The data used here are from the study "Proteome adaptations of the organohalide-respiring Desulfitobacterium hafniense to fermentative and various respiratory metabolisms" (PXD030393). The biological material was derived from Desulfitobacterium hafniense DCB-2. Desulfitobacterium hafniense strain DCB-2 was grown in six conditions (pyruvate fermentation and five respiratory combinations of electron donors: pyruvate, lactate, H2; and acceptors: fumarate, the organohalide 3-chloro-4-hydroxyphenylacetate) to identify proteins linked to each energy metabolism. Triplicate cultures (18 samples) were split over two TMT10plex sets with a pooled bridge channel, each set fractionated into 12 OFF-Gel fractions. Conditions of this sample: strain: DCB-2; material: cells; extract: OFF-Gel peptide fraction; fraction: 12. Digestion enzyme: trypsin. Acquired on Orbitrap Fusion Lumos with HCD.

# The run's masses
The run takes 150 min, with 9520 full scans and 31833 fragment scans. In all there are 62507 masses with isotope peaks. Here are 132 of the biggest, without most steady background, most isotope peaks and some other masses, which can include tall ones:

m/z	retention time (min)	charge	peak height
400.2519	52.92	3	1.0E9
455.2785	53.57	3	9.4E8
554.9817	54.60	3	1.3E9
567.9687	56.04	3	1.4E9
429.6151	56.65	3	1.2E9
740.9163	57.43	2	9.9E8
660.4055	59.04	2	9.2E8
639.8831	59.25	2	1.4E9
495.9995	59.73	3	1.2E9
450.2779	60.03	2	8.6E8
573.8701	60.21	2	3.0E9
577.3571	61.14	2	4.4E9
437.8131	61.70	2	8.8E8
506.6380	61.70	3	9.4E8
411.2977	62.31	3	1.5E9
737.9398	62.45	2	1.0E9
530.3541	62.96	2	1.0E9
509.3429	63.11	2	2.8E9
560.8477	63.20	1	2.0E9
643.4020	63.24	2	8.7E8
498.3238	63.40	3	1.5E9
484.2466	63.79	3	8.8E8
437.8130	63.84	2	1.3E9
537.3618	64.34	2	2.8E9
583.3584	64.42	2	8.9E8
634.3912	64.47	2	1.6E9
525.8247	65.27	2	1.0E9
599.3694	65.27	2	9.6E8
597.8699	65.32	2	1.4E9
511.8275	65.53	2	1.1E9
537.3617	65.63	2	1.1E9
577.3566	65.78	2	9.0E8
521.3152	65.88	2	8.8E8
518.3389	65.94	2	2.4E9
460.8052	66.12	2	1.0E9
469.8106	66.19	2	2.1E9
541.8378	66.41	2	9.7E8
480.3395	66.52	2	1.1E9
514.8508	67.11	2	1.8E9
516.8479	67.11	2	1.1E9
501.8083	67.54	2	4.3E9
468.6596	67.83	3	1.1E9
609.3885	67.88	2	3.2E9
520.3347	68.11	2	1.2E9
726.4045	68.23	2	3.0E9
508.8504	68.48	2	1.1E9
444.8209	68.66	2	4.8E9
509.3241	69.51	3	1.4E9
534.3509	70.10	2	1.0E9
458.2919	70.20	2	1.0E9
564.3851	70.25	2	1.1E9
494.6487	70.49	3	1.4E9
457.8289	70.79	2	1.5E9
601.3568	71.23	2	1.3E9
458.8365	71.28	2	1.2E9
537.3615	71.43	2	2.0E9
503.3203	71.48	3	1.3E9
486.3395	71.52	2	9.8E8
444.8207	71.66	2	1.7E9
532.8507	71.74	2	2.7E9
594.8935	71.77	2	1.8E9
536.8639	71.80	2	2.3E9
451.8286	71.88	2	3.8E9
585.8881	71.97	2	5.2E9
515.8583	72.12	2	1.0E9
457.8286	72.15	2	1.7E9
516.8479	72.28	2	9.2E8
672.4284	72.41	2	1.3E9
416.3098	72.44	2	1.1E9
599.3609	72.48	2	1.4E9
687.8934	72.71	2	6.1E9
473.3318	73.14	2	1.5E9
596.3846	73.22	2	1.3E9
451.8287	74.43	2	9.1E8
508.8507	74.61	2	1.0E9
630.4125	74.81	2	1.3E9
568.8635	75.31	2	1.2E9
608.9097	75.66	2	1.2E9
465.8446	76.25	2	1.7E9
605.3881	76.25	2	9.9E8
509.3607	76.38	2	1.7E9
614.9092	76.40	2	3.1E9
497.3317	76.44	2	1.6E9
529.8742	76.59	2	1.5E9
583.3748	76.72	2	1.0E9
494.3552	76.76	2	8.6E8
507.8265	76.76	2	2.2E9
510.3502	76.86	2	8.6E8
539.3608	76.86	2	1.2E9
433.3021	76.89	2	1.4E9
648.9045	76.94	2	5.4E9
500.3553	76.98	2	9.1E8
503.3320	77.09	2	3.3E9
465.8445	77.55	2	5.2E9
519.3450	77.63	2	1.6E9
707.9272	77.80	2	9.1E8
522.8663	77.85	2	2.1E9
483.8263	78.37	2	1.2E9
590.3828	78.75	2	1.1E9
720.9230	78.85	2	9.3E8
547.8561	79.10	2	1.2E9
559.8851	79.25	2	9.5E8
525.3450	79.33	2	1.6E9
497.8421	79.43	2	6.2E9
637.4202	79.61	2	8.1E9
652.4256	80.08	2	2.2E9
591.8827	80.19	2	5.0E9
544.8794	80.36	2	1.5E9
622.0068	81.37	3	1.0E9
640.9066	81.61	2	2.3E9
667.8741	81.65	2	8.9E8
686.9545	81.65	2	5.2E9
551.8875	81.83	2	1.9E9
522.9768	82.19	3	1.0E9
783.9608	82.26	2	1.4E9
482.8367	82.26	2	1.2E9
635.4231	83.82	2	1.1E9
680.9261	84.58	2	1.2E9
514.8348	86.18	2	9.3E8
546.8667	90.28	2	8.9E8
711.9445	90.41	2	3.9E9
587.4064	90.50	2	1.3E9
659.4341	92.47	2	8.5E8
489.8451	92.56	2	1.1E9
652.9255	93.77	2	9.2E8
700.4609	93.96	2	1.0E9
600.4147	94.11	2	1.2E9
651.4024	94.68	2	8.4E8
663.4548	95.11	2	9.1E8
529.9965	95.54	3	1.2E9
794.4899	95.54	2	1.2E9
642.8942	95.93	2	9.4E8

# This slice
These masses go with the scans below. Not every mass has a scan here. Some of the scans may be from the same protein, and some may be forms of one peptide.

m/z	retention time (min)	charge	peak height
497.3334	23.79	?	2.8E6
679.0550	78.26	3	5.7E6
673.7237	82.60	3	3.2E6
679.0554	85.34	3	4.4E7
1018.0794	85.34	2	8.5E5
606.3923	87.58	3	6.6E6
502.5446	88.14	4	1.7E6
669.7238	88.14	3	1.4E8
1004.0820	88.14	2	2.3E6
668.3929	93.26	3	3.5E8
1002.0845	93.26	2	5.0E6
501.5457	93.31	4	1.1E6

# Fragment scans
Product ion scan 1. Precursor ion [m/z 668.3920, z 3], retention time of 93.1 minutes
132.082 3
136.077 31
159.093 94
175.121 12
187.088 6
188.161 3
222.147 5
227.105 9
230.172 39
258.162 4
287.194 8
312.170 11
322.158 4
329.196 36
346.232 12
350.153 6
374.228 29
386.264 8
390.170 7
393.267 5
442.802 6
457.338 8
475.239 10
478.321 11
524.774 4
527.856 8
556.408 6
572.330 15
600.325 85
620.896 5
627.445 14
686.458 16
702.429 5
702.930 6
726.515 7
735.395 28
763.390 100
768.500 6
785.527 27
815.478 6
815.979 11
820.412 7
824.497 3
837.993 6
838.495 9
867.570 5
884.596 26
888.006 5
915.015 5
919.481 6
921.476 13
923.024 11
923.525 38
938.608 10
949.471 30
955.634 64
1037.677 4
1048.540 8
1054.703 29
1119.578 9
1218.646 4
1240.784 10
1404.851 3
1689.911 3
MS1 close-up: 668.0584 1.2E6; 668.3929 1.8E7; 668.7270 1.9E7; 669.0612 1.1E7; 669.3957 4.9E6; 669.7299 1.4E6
Possible peptides:
1. [TMT6plex]-GSPEYWVAVVK[TMT6plex]PGR (0.99)
Source protein: Large ribosomal subunit protein uL16 (rplP, B8G1X3)
Fragment ions:
763.39  b5
159.09  imm(W)
600.33  b4
955.63  y7
230.17  tag ion
329.20  y3
136.08  imm(Y)
949.47  b6
374.23  b2
1054.70  y8
735.40  a5
785.53  y5
884.60  y6
686.46  y4
572.33  a4
627.45  internal AVVK[TMT6plex]
921.48  a6
346.23  a2
175.12  y1
478.32  y7 2+
815.98  y12 2+ 13C
312.17  y3-NH3
1240.78  y9
938.61  y7-NH3
227.11  internal PE
838.50  b11 2+ 13C
1119.58  b8
1048.54  b7
287.19  b1
527.86  y8 2+
457.34  internal VK[TMT6plex]
390.17  internal PEY
556.41  internal VVK[TMT6plex]
768.50  y5-NH3
350.15  internal YW
442.80  y6 2+
837.99  b11 2+
815.48  y12 2+
702.93  y10 2+ 13C
620.90  y9 2+
393.27  y5 2+
702.43  y10 2+
867.57  y6-NH3
1218.65  b9
1037.68  y8-NH3
322.16  internal YW-CO

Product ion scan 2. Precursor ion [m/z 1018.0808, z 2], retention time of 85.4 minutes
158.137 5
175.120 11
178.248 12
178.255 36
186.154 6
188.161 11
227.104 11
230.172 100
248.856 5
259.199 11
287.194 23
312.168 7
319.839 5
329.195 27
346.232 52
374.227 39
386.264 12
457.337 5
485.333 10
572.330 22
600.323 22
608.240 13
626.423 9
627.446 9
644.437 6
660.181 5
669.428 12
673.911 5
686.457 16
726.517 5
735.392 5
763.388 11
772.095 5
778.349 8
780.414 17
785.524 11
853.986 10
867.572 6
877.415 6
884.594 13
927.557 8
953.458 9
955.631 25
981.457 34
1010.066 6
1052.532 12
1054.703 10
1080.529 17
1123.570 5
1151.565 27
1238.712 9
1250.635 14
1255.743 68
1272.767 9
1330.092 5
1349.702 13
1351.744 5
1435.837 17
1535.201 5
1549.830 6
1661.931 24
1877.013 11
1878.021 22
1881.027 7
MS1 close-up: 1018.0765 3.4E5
Compared with scan 1, this peptide measures about 31.99 Da heavier. The peaks in common include scan 1's b5, y1, y3, y4, y5, y6, y7 and y8. Moved by the same mass, divided by the ion's charge: scan 1's b6 to 981.46, b7 to 1080.53, b8 to 1151.57, b9 to 1250.64, b11 2+ to 853.99.
Possible peptides:
1. [TMT6plex]-GSPEYW[Dioxidation]VAVVK[TMT6plex]PGR (0.90)
Source protein: Large ribosomal subunit protein uL16 (rplP, B8G1X3)
Fragment ions:
230.17  tag ion
1255.74  y9-NH3
346.23  a2
374.23  b2
981.46  b6
329.20  y3
1151.57  b8
955.63  y7
1661.93  y12
287.19  b1
600.32  b4
572.33  a4
1435.84  y10
1080.53  b7
686.46  y4
1250.64  b9
884.59  y6
608.24  internal PEYW[Dioxidation]
1349.70  b10
1052.53  a7
669.43  y4-NH3
175.12  y1
227.10  internal PE
785.52  y5
259.20  a1
763.39  b5
853.99  b11 2+
1054.70  y8
953.46  a6
627.45  internal AVVK[TMT6plex]
1272.77  y9
778.35  internal PEYW[Dioxidation]VA
312.17  y3-NH3
867.57  y6-NH3
735.39  a5
1123.57  a8
457.34  internal VK[TMT6plex]

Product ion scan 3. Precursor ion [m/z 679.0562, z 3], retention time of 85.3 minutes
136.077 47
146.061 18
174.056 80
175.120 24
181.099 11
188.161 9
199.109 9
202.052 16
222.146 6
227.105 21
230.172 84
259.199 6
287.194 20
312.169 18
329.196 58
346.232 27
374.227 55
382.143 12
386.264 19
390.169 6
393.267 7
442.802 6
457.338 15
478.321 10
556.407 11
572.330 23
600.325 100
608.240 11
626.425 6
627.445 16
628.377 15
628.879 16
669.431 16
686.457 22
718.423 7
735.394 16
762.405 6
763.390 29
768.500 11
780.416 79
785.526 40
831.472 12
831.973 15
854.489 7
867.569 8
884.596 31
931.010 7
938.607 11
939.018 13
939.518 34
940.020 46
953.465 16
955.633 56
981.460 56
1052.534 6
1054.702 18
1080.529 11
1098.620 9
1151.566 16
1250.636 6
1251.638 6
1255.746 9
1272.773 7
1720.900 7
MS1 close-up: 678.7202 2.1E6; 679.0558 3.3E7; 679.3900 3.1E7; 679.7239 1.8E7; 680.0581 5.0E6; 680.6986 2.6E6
Same neutral mass as scan 2, in a different charge state and at about the same time. The peaks in common include that scan's y1, y3, y4, y5, y6, y7, y8 and y9.
Possible peptides:
1. [TMT6plex]-GSPEYW[Dioxidation]VAVVK[TMT6plex]PGR (0.90)
Source protein: Large ribosomal subunit protein uL16 (rplP, B8G1X3)
Fragment ions:
600.33  b4
230.17  tag ion
329.20  y3
955.63  y7
981.46  b6
374.23  b2
136.08  imm(Y)
785.53  y5
884.60  y6
763.39  b5
346.23  a2
175.12  y1
572.33  a4
686.46  y4
227.11  internal PE
287.19  b1
312.17  y3-NH3
1054.70  y8
628.88  y9-NH3 2+ 13C
627.45  internal AVVK[TMT6plex]
1151.57  b8
953.47  a6
735.39  a5
669.43  y4-NH3
628.38  y9-NH3 2+
831.97  y12 2+ 13C
457.34  internal VK[TMT6plex]
382.14  internal YW[Dioxidation]
831.47  y12 2+
1080.53  b7
556.41  internal VVK[TMT6plex]
608.24  internal PEYW[Dioxidation]
768.50  y5-NH3
938.61  y7-NH3
478.32  y7 2+
199.11  internal PE-CO
1255.75  y9-NH3
867.57  y6-NH3
718.42  y10 2+
393.27  y5 2+
1272.77  y9
390.17  internal PEY
1251.64  b9 13C
442.80  y6 2+
1052.53  a7
259.20  a1
1250.64  b9

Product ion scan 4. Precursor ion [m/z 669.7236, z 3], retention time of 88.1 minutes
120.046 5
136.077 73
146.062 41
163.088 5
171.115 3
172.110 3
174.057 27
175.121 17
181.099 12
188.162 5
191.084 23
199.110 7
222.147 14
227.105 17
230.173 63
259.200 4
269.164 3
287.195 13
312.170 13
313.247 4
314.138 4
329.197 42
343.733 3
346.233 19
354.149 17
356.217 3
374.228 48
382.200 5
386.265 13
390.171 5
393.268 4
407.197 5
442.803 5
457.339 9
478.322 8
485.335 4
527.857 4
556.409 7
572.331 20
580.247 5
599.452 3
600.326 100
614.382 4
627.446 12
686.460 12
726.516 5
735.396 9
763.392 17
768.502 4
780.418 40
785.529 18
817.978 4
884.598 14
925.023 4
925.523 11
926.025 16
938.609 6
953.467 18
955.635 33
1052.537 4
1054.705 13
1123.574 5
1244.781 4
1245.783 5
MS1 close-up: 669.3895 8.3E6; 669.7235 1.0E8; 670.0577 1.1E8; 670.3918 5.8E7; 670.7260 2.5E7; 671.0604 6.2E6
Compared with scan 1, this peptide measures about 3.99 Da heavier. The peaks in common include scan 1's y5, y5 2+, y6, y6 2+, y7, y7 2+, y8 and y8 2+. Moved by the same mass: scan 1's b6 to 953.47, b7 to 1052.54, b8 to 1123.57, y9 to 1244.78.
Possible peptides:
1. [TMT6plex]-GSPEYW[Trp->Kynurenin]VAVVK[TMT6plex]PGR (0.90)
Source protein: Large ribosomal subunit protein uL16 (rplP, B8G1X3)
Fragment ions:
600.33  b4
136.08  imm(Y)
230.17  tag ion
374.23  b2
329.20  y3
955.64  y7
572.33  a4
346.23  a2
953.47  b6
785.53  y5
227.11  internal PE
175.12  y1
354.15  internal YW[Trp->Kynurenin]
763.39  b5
884.60  y6
287.20  b1
1054.71  y8
312.17  y3-NH3
686.46  y4
627.45  internal AVVK[TMT6plex]
457.34  internal VK[TMT6plex]
735.40  a5
478.32  y7 2+
556.41  internal VVK[TMT6plex]
199.11  internal PE-CO
938.61  y7-NH3
390.17  internal PEY
1123.57  b8
580.25  internal PEYW[Trp->Kynurenin]
1245.78  y9 13C
442.80  y6 2+
1244.78  y9
768.50  y5-NH3
393.27  y5 2+
527.86  y8 2+
314.14  internal SPE
259.20  a1
1052.54  b7
614.38  y9-NH3 2+
171.12  internal VA
356.22  b2-H2O
343.73  y4 2+

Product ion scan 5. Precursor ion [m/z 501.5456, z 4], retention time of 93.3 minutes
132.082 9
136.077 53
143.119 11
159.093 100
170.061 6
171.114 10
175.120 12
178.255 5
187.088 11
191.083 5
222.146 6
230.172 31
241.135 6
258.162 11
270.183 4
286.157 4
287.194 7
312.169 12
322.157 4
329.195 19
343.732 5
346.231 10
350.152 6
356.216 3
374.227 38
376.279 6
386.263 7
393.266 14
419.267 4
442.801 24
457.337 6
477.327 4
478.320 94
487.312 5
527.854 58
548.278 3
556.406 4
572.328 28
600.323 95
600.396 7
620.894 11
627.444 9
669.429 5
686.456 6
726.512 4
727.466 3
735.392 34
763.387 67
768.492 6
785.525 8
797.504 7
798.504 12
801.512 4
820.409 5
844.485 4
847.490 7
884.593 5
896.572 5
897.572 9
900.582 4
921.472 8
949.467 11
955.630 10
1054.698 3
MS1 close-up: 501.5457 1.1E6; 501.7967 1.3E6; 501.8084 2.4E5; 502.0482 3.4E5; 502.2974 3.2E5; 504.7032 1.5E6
Same neutral mass as scan 1, at another charge and at about the same time. The peaks in common include scan 1's y5 2+, y6, y6 2+, y7, y7 2+, y8, y8 2+ and y9 2+.
Possible peptides:
1. [TMT6plex]-GSPEYWVAVVK[TMT6plex]PGR (0.99)
Source protein: Large ribosomal subunit protein uL16 (rplP, B8G1X3)
Fragment ions:
159.09  imm(W)
600.32  b4
478.32  y7 2+
763.39  b5
527.85  y8 2+
136.08  imm(Y)
374.23  b2
735.39  a5
230.17  tag ion
572.33  a4
442.80  y6 2+
329.20  y3
393.27  y5 2+
312.17  y3-NH3
175.12  y1
143.12  internal VA-CO
620.89  y9 2+
258.16  internal WV-CO
949.47  b6
955.63  y7
171.11  internal VA
346.23  a2
627.44  internal AVVK[TMT6plex]
921.47  a6
785.53  y5
287.19  b1
457.34  internal VK[TMT6plex]
686.46  y4
350.15  internal YW
768.49  y5-NH3
343.73  y4 2+
884.59  y6
669.43  y4-NH3
270.18  internal VAV
322.16  internal YW-CO
556.41  internal VVK[TMT6plex]
286.16  internal WV
1054.70  y8
356.22  b2-H2O

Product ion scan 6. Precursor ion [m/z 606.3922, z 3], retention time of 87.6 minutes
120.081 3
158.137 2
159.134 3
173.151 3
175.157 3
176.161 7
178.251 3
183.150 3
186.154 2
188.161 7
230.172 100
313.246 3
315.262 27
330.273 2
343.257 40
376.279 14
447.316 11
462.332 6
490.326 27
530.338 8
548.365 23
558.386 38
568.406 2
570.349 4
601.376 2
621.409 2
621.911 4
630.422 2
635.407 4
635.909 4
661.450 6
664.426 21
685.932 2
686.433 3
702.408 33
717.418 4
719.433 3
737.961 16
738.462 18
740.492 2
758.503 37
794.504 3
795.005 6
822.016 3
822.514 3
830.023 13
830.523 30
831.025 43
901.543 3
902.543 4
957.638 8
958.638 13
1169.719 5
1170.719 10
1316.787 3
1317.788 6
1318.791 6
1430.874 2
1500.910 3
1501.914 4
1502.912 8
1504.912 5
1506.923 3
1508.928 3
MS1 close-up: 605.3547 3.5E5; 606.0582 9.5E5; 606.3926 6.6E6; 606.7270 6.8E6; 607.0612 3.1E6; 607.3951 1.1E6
Possible peptides:
1. [TMT6plex]-IFPDK[TMT6plex]PITAK[TMT6plex] (0.99)
Source protein: Large ribosomal subunit protein uL16 (rplP, B8G1X3)
Fragment ions:
230.17  tag ion
343.26  b1
558.39  y6 2+
758.50  y5
702.41  b4
315.26  a1
490.33  b2
548.37  y3
664.43  y8 2+
738.46  y9 2+ 13C
737.96  y9 2+
376.28  y1
447.32  y2
530.34  b5 2+
462.33  a2
661.45  y4
570.35  b6-NH3 2+
635.91  b7 2+ 13C
717.42  internal FPDK[TMT6plex]
635.41  b7 2+
686.43  b8 2+ 13C
120.08  imm(F)
740.49  y5-H2O
568.41  internal K[TMT6plex]PI
685.93  b8 2+

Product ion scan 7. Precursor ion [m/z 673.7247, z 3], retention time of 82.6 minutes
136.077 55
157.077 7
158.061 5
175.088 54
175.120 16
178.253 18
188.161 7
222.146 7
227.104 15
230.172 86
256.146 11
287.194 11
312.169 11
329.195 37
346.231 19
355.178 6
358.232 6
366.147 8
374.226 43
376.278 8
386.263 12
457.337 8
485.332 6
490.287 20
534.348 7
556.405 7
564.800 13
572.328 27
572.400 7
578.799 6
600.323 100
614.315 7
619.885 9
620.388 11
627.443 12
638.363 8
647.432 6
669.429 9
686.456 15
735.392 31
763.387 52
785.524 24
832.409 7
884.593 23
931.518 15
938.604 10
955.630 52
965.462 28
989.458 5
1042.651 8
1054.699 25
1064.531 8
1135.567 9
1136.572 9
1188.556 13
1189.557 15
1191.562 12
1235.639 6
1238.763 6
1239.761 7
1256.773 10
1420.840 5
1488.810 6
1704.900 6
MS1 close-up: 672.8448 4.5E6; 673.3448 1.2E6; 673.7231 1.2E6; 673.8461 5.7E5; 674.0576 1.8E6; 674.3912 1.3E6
Against scan 1, this peptide measures about 16.00 Da heavier. Shared peaks include that scan's b5, y1, y3, y4, y5, y6, y7 and y8. Moved by the same mass: that scan's b6 to 965.46, b7 to 1064.53, b8 to 1135.57, y9 to 1256.77.
Possible peptides:
1. [TMT6plex]-GSPEYW[Oxidation]VAVVK[TMT6plex]PGR (0.90)
Source protein: Large ribosomal subunit protein uL16 (rplP, B8G1X3)
Fragment ions:
600.32  b4
230.17  tag ion
136.08  imm(Y)
955.63  y7
763.39  b5
374.23  b2
329.20  y3
735.39  a5
965.46  b6
572.33  a4
1054.70  y8
785.52  y5
884.59  y6
346.23  a2
175.12  y1
686.46  y4
227.10  internal PE
627.44  internal AVVK[TMT6plex]
287.19  b1
312.17  y3-NH3
1256.77  y9
938.60  y7-NH3
669.43  y4-NH3
1136.57  b8 13C
1135.57  b8
1064.53  b7
457.34  internal VK[TMT6plex]
366.15  internal YW[Oxidation]
556.41  internal VVK[TMT6plex]

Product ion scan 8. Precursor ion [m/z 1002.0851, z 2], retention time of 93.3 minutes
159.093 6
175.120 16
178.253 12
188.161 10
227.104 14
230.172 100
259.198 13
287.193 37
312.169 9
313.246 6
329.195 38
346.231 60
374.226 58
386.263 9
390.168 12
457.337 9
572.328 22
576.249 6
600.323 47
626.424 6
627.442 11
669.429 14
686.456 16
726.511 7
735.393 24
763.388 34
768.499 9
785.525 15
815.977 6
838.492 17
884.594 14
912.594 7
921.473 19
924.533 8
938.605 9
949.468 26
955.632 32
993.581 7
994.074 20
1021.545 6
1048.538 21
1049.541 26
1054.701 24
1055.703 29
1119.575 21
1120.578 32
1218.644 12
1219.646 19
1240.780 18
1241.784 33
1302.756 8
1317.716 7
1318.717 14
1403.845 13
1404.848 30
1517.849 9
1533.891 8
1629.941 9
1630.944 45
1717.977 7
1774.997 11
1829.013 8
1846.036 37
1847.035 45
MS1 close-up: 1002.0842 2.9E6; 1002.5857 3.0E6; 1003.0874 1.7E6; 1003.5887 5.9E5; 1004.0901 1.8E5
Same neutral mass as scan 1, at another charge and at about the same time. Shared peaks include that scan's y1, y3, y4, y5, y6, y7, y8 and y9.
Possible peptides:
1. [TMT6plex]-GSPEYWVAVVK[TMT6plex]PGR (0.99)
Source protein: Large ribosomal subunit protein uL16 (rplP, B8G1X3)
Fragment ions:
230.17  tag ion
346.23  a2
374.23  b2
600.32  b4
329.20  y3
287.19  b1
763.39  b5
955.63  y7
1055.70  y8 13C
1049.54  b7 13C
949.47  b6
735.39  a5
1054.70  y8
572.33  a4
1048.54  b7
1119.58  b8
921.47  a6
1240.78  y9
175.12  y1
686.46  y4
785.53  y5
669.43  y4-NH3
227.10  internal PE
884.59  y6
1403.85  y10
259.20  a1
1218.64  b9
390.17  internal PEY
627.44  internal AVVK[TMT6plex]
1629.94  y12
312.17  y3-NH3
938.61  y7-NH3
457.34  internal VK[TMT6plex]
768.50  y5-NH3
1317.72  b10
159.09  imm(W)
576.25  internal PEYW

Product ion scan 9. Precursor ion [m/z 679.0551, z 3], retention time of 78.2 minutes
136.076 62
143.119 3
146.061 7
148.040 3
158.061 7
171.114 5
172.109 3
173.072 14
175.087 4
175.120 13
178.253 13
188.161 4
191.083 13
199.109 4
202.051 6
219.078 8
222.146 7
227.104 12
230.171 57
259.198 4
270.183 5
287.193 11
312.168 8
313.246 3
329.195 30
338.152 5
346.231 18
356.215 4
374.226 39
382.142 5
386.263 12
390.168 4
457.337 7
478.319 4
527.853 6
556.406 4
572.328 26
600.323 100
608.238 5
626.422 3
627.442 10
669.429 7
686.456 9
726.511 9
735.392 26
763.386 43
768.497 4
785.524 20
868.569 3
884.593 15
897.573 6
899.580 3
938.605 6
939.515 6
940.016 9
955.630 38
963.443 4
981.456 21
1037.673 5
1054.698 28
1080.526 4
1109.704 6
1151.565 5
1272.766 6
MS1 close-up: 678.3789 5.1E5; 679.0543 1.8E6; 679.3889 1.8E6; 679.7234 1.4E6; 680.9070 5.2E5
Same precursor as scan 3, but 7 min earlier. Recurring here: that scan's y3, y4, y5, y6, y7, y7 2+, y8 and y9.
Possible peptides:
1. [TMT6plex]-GSPEYW[Dioxidation]VAVVK[TMT6plex]PGR (0.90)
Source protein: Large ribosomal subunit protein uL16 (rplP, B8G1X3)
Fragment ions:
600.32  b4
136.08  imm(Y)
230.17  tag ion
763.39  b5
374.23  b2
955.63  y7
329.20  y3
1054.70  y8
572.33  a4
735.39  a5
981.46  b6
785.52  y5
346.23  a2
884.59  y6
175.12  y1
227.10  internal PE
287.19  b1
627.44  internal AVVK[TMT6plex]
686.46  y4
312.17  y3-NH3
669.43  y4-NH3
457.34  internal VK[TMT6plex]
527.85  y8 2+
1272.77  y9
938.61  y7-NH3
171.11  internal VA
382.14  internal YW[Dioxidation]
608.24  internal PEYW[Dioxidation]
1037.67  y8-NH3
1151.57  b8
270.18  internal VAV
390.17  internal PEY
556.41  internal VVK[TMT6plex]
199.11  internal PE-CO
1080.53  b7
356.22  b2-H2O
259.20  a1
768.50  y5-NH3
478.32  y7 2+
963.44  b6-H2O
143.12  internal VA-CO

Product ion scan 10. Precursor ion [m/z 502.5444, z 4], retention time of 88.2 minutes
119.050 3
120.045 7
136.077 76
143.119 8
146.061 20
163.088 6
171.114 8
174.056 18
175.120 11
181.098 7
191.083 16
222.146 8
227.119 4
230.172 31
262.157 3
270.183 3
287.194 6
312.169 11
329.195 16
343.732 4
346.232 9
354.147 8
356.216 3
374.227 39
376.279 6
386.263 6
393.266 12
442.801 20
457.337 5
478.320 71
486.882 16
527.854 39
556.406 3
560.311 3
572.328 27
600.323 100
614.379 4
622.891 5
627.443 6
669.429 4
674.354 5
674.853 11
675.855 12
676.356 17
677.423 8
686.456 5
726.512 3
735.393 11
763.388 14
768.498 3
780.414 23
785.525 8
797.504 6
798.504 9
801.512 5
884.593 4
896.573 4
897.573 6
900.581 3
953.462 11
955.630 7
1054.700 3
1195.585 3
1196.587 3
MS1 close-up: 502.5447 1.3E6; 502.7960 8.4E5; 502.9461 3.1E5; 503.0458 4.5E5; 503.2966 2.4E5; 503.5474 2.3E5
Same neutral mass as scan 4, in a different charge state and at about the same time. Recurring here: scan 4's y5, y5 2+, y6, y6 2+, y7, y7 2+, y8 and y8 2+.
Possible peptides:
1. [TMT6plex]-GSPEYW[Trp->Kynurenin]VAVVK[TMT6plex]PGR (0.90)
Source protein: Large ribosomal subunit protein uL16 (rplP, B8G1X3)
Fragment ions:
600.32  b4
136.08  imm(Y)
478.32  y7 2+
374.23  b2
527.85  y8 2+
230.17  tag ion
572.33  a4
442.80  y6 2+
329.20  y3
763.39  b5
393.27  y5 2+
175.12  y1
953.46  b6
735.39  a5
312.17  y3-NH3
346.23  a2
354.15  internal YW[Trp->Kynurenin]
143.12  internal VA-CO
785.53  y5
171.11  internal VA
955.63  y7
627.44  internal AVVK[TMT6plex]
287.19  b1
457.34  internal VK[TMT6plex]
686.46  y4
622.89  y9 2+
884.59  y6
669.43  y4-NH3
343.73  y4 2+
614.38  y9-NH3 2+
556.41  internal VVK[TMT6plex]
270.18  internal VAV
356.22  b2-H2O
1054.70  y8
768.50  y5-NH3

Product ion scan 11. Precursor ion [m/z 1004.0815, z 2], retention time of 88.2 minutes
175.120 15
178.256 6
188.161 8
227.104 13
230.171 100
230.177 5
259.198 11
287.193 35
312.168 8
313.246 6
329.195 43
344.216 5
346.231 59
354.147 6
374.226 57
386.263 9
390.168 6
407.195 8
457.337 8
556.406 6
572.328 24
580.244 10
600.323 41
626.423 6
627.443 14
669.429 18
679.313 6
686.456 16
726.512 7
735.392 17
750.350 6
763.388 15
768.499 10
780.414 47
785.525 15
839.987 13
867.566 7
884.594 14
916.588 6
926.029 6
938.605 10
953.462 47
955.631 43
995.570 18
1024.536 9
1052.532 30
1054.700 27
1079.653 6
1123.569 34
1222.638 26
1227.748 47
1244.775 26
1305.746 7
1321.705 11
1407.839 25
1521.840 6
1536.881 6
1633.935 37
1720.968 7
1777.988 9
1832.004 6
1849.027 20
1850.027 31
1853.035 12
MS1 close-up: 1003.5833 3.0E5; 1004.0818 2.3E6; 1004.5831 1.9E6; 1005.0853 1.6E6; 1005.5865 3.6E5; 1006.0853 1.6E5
Same neutral mass as scan 10, in a different charge state and at about the same time. The peaks in common include that scan's b6, y1, y3, y4, y5, y6, y7 and y8.
Possible peptides:
1. [TMT6plex]-GSPEYW[Trp->Kynurenin]VAVVK[TMT6plex]PGR (0.90)
Source protein: Large ribosomal subunit protein uL16 (rplP, B8G1X3)
Fragment ions:
230.17  tag ion
346.23  a2
374.23  b2
953.46  b6
1227.75  y9-NH3
955.63  y7
329.20  y3
600.32  b4
1633.94  y12
287.19  b1
1123.57  b8
1052.53  b7
1054.70  y8
1222.64  b9
1244.78  y9
1407.84  y10
572.33  a4
669.43  y4-NH3
995.57  p-NH3 2+
735.39  a5
686.46  y4
175.12  y1
785.53  y5
763.39  b5
884.59  y6
627.44  internal AVVK[TMT6plex]
839.99  b11 2+
227.10  internal PE
1321.71  b10
259.20  a1
768.50  y5-NH3
580.24  internal PEYW[Trp->Kynurenin]
938.61  y7-NH3
1024.54  a7
457.34  internal VK[TMT6plex]
312.17  y3-NH3
867.57  y6-NH3
1720.97  y13
390.17  internal PEY
556.41  internal VVK[TMT6plex]
1536.88  y11
354.15  internal YW[Trp->Kynurenin]
750.35  internal PEYW[Trp->Kynurenin]VA
679.31  internal PEYW[Trp->Kynurenin]V

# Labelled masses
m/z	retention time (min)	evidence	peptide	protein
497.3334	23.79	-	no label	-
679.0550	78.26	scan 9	[TMT6plex]-GSPEYW[Dioxidation]VAVVK[TMT6plex]PGR	rplP
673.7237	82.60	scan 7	[TMT6plex]-GSPEYW[Oxidation]VAVVK[TMT6plex]PGR	rplP
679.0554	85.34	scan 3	[TMT6plex]-GSPEYW[Dioxidation]VAVVK[TMT6plex]PGR	rplP
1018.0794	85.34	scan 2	[TMT6plex]-GSPEYW[Dioxidation]VAVVK[TMT6plex]PGR	rplP
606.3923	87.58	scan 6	[TMT6plex]-IFPDK[TMT6plex]PITAK[TMT6plex]	rplP
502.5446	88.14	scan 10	[TMT6plex]-GSPEYW[Trp->Kynurenin]VAVVK[TMT6plex]PGR	rplP
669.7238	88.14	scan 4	[TMT6plex]-GSPEYW[Trp->Kynurenin]VAVVK[TMT6plex]PGR	rplP
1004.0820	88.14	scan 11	[TMT6plex]-GSPEYW[Trp->Kynurenin]VAVVK[TMT6plex]PGR	rplP
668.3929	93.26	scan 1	[TMT6plex]-GSPEYWVAVVK[TMT6plex]PGR	rplP
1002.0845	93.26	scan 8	[TMT6plex]-GSPEYWVAVVK[TMT6plex]PGR	rplP
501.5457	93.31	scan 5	[TMT6plex]-GSPEYWVAVVK[TMT6plex]PGR	rplP

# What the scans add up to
- Scans 1, 2, 3, 4, 5, 6, 7, 8, 9, 10 and 11: 2 peptides of Large ribosomal subunit protein uL16 (rplP, B8G1X3). These scans cover residues 68-77 and 88-101 of its 145 residues.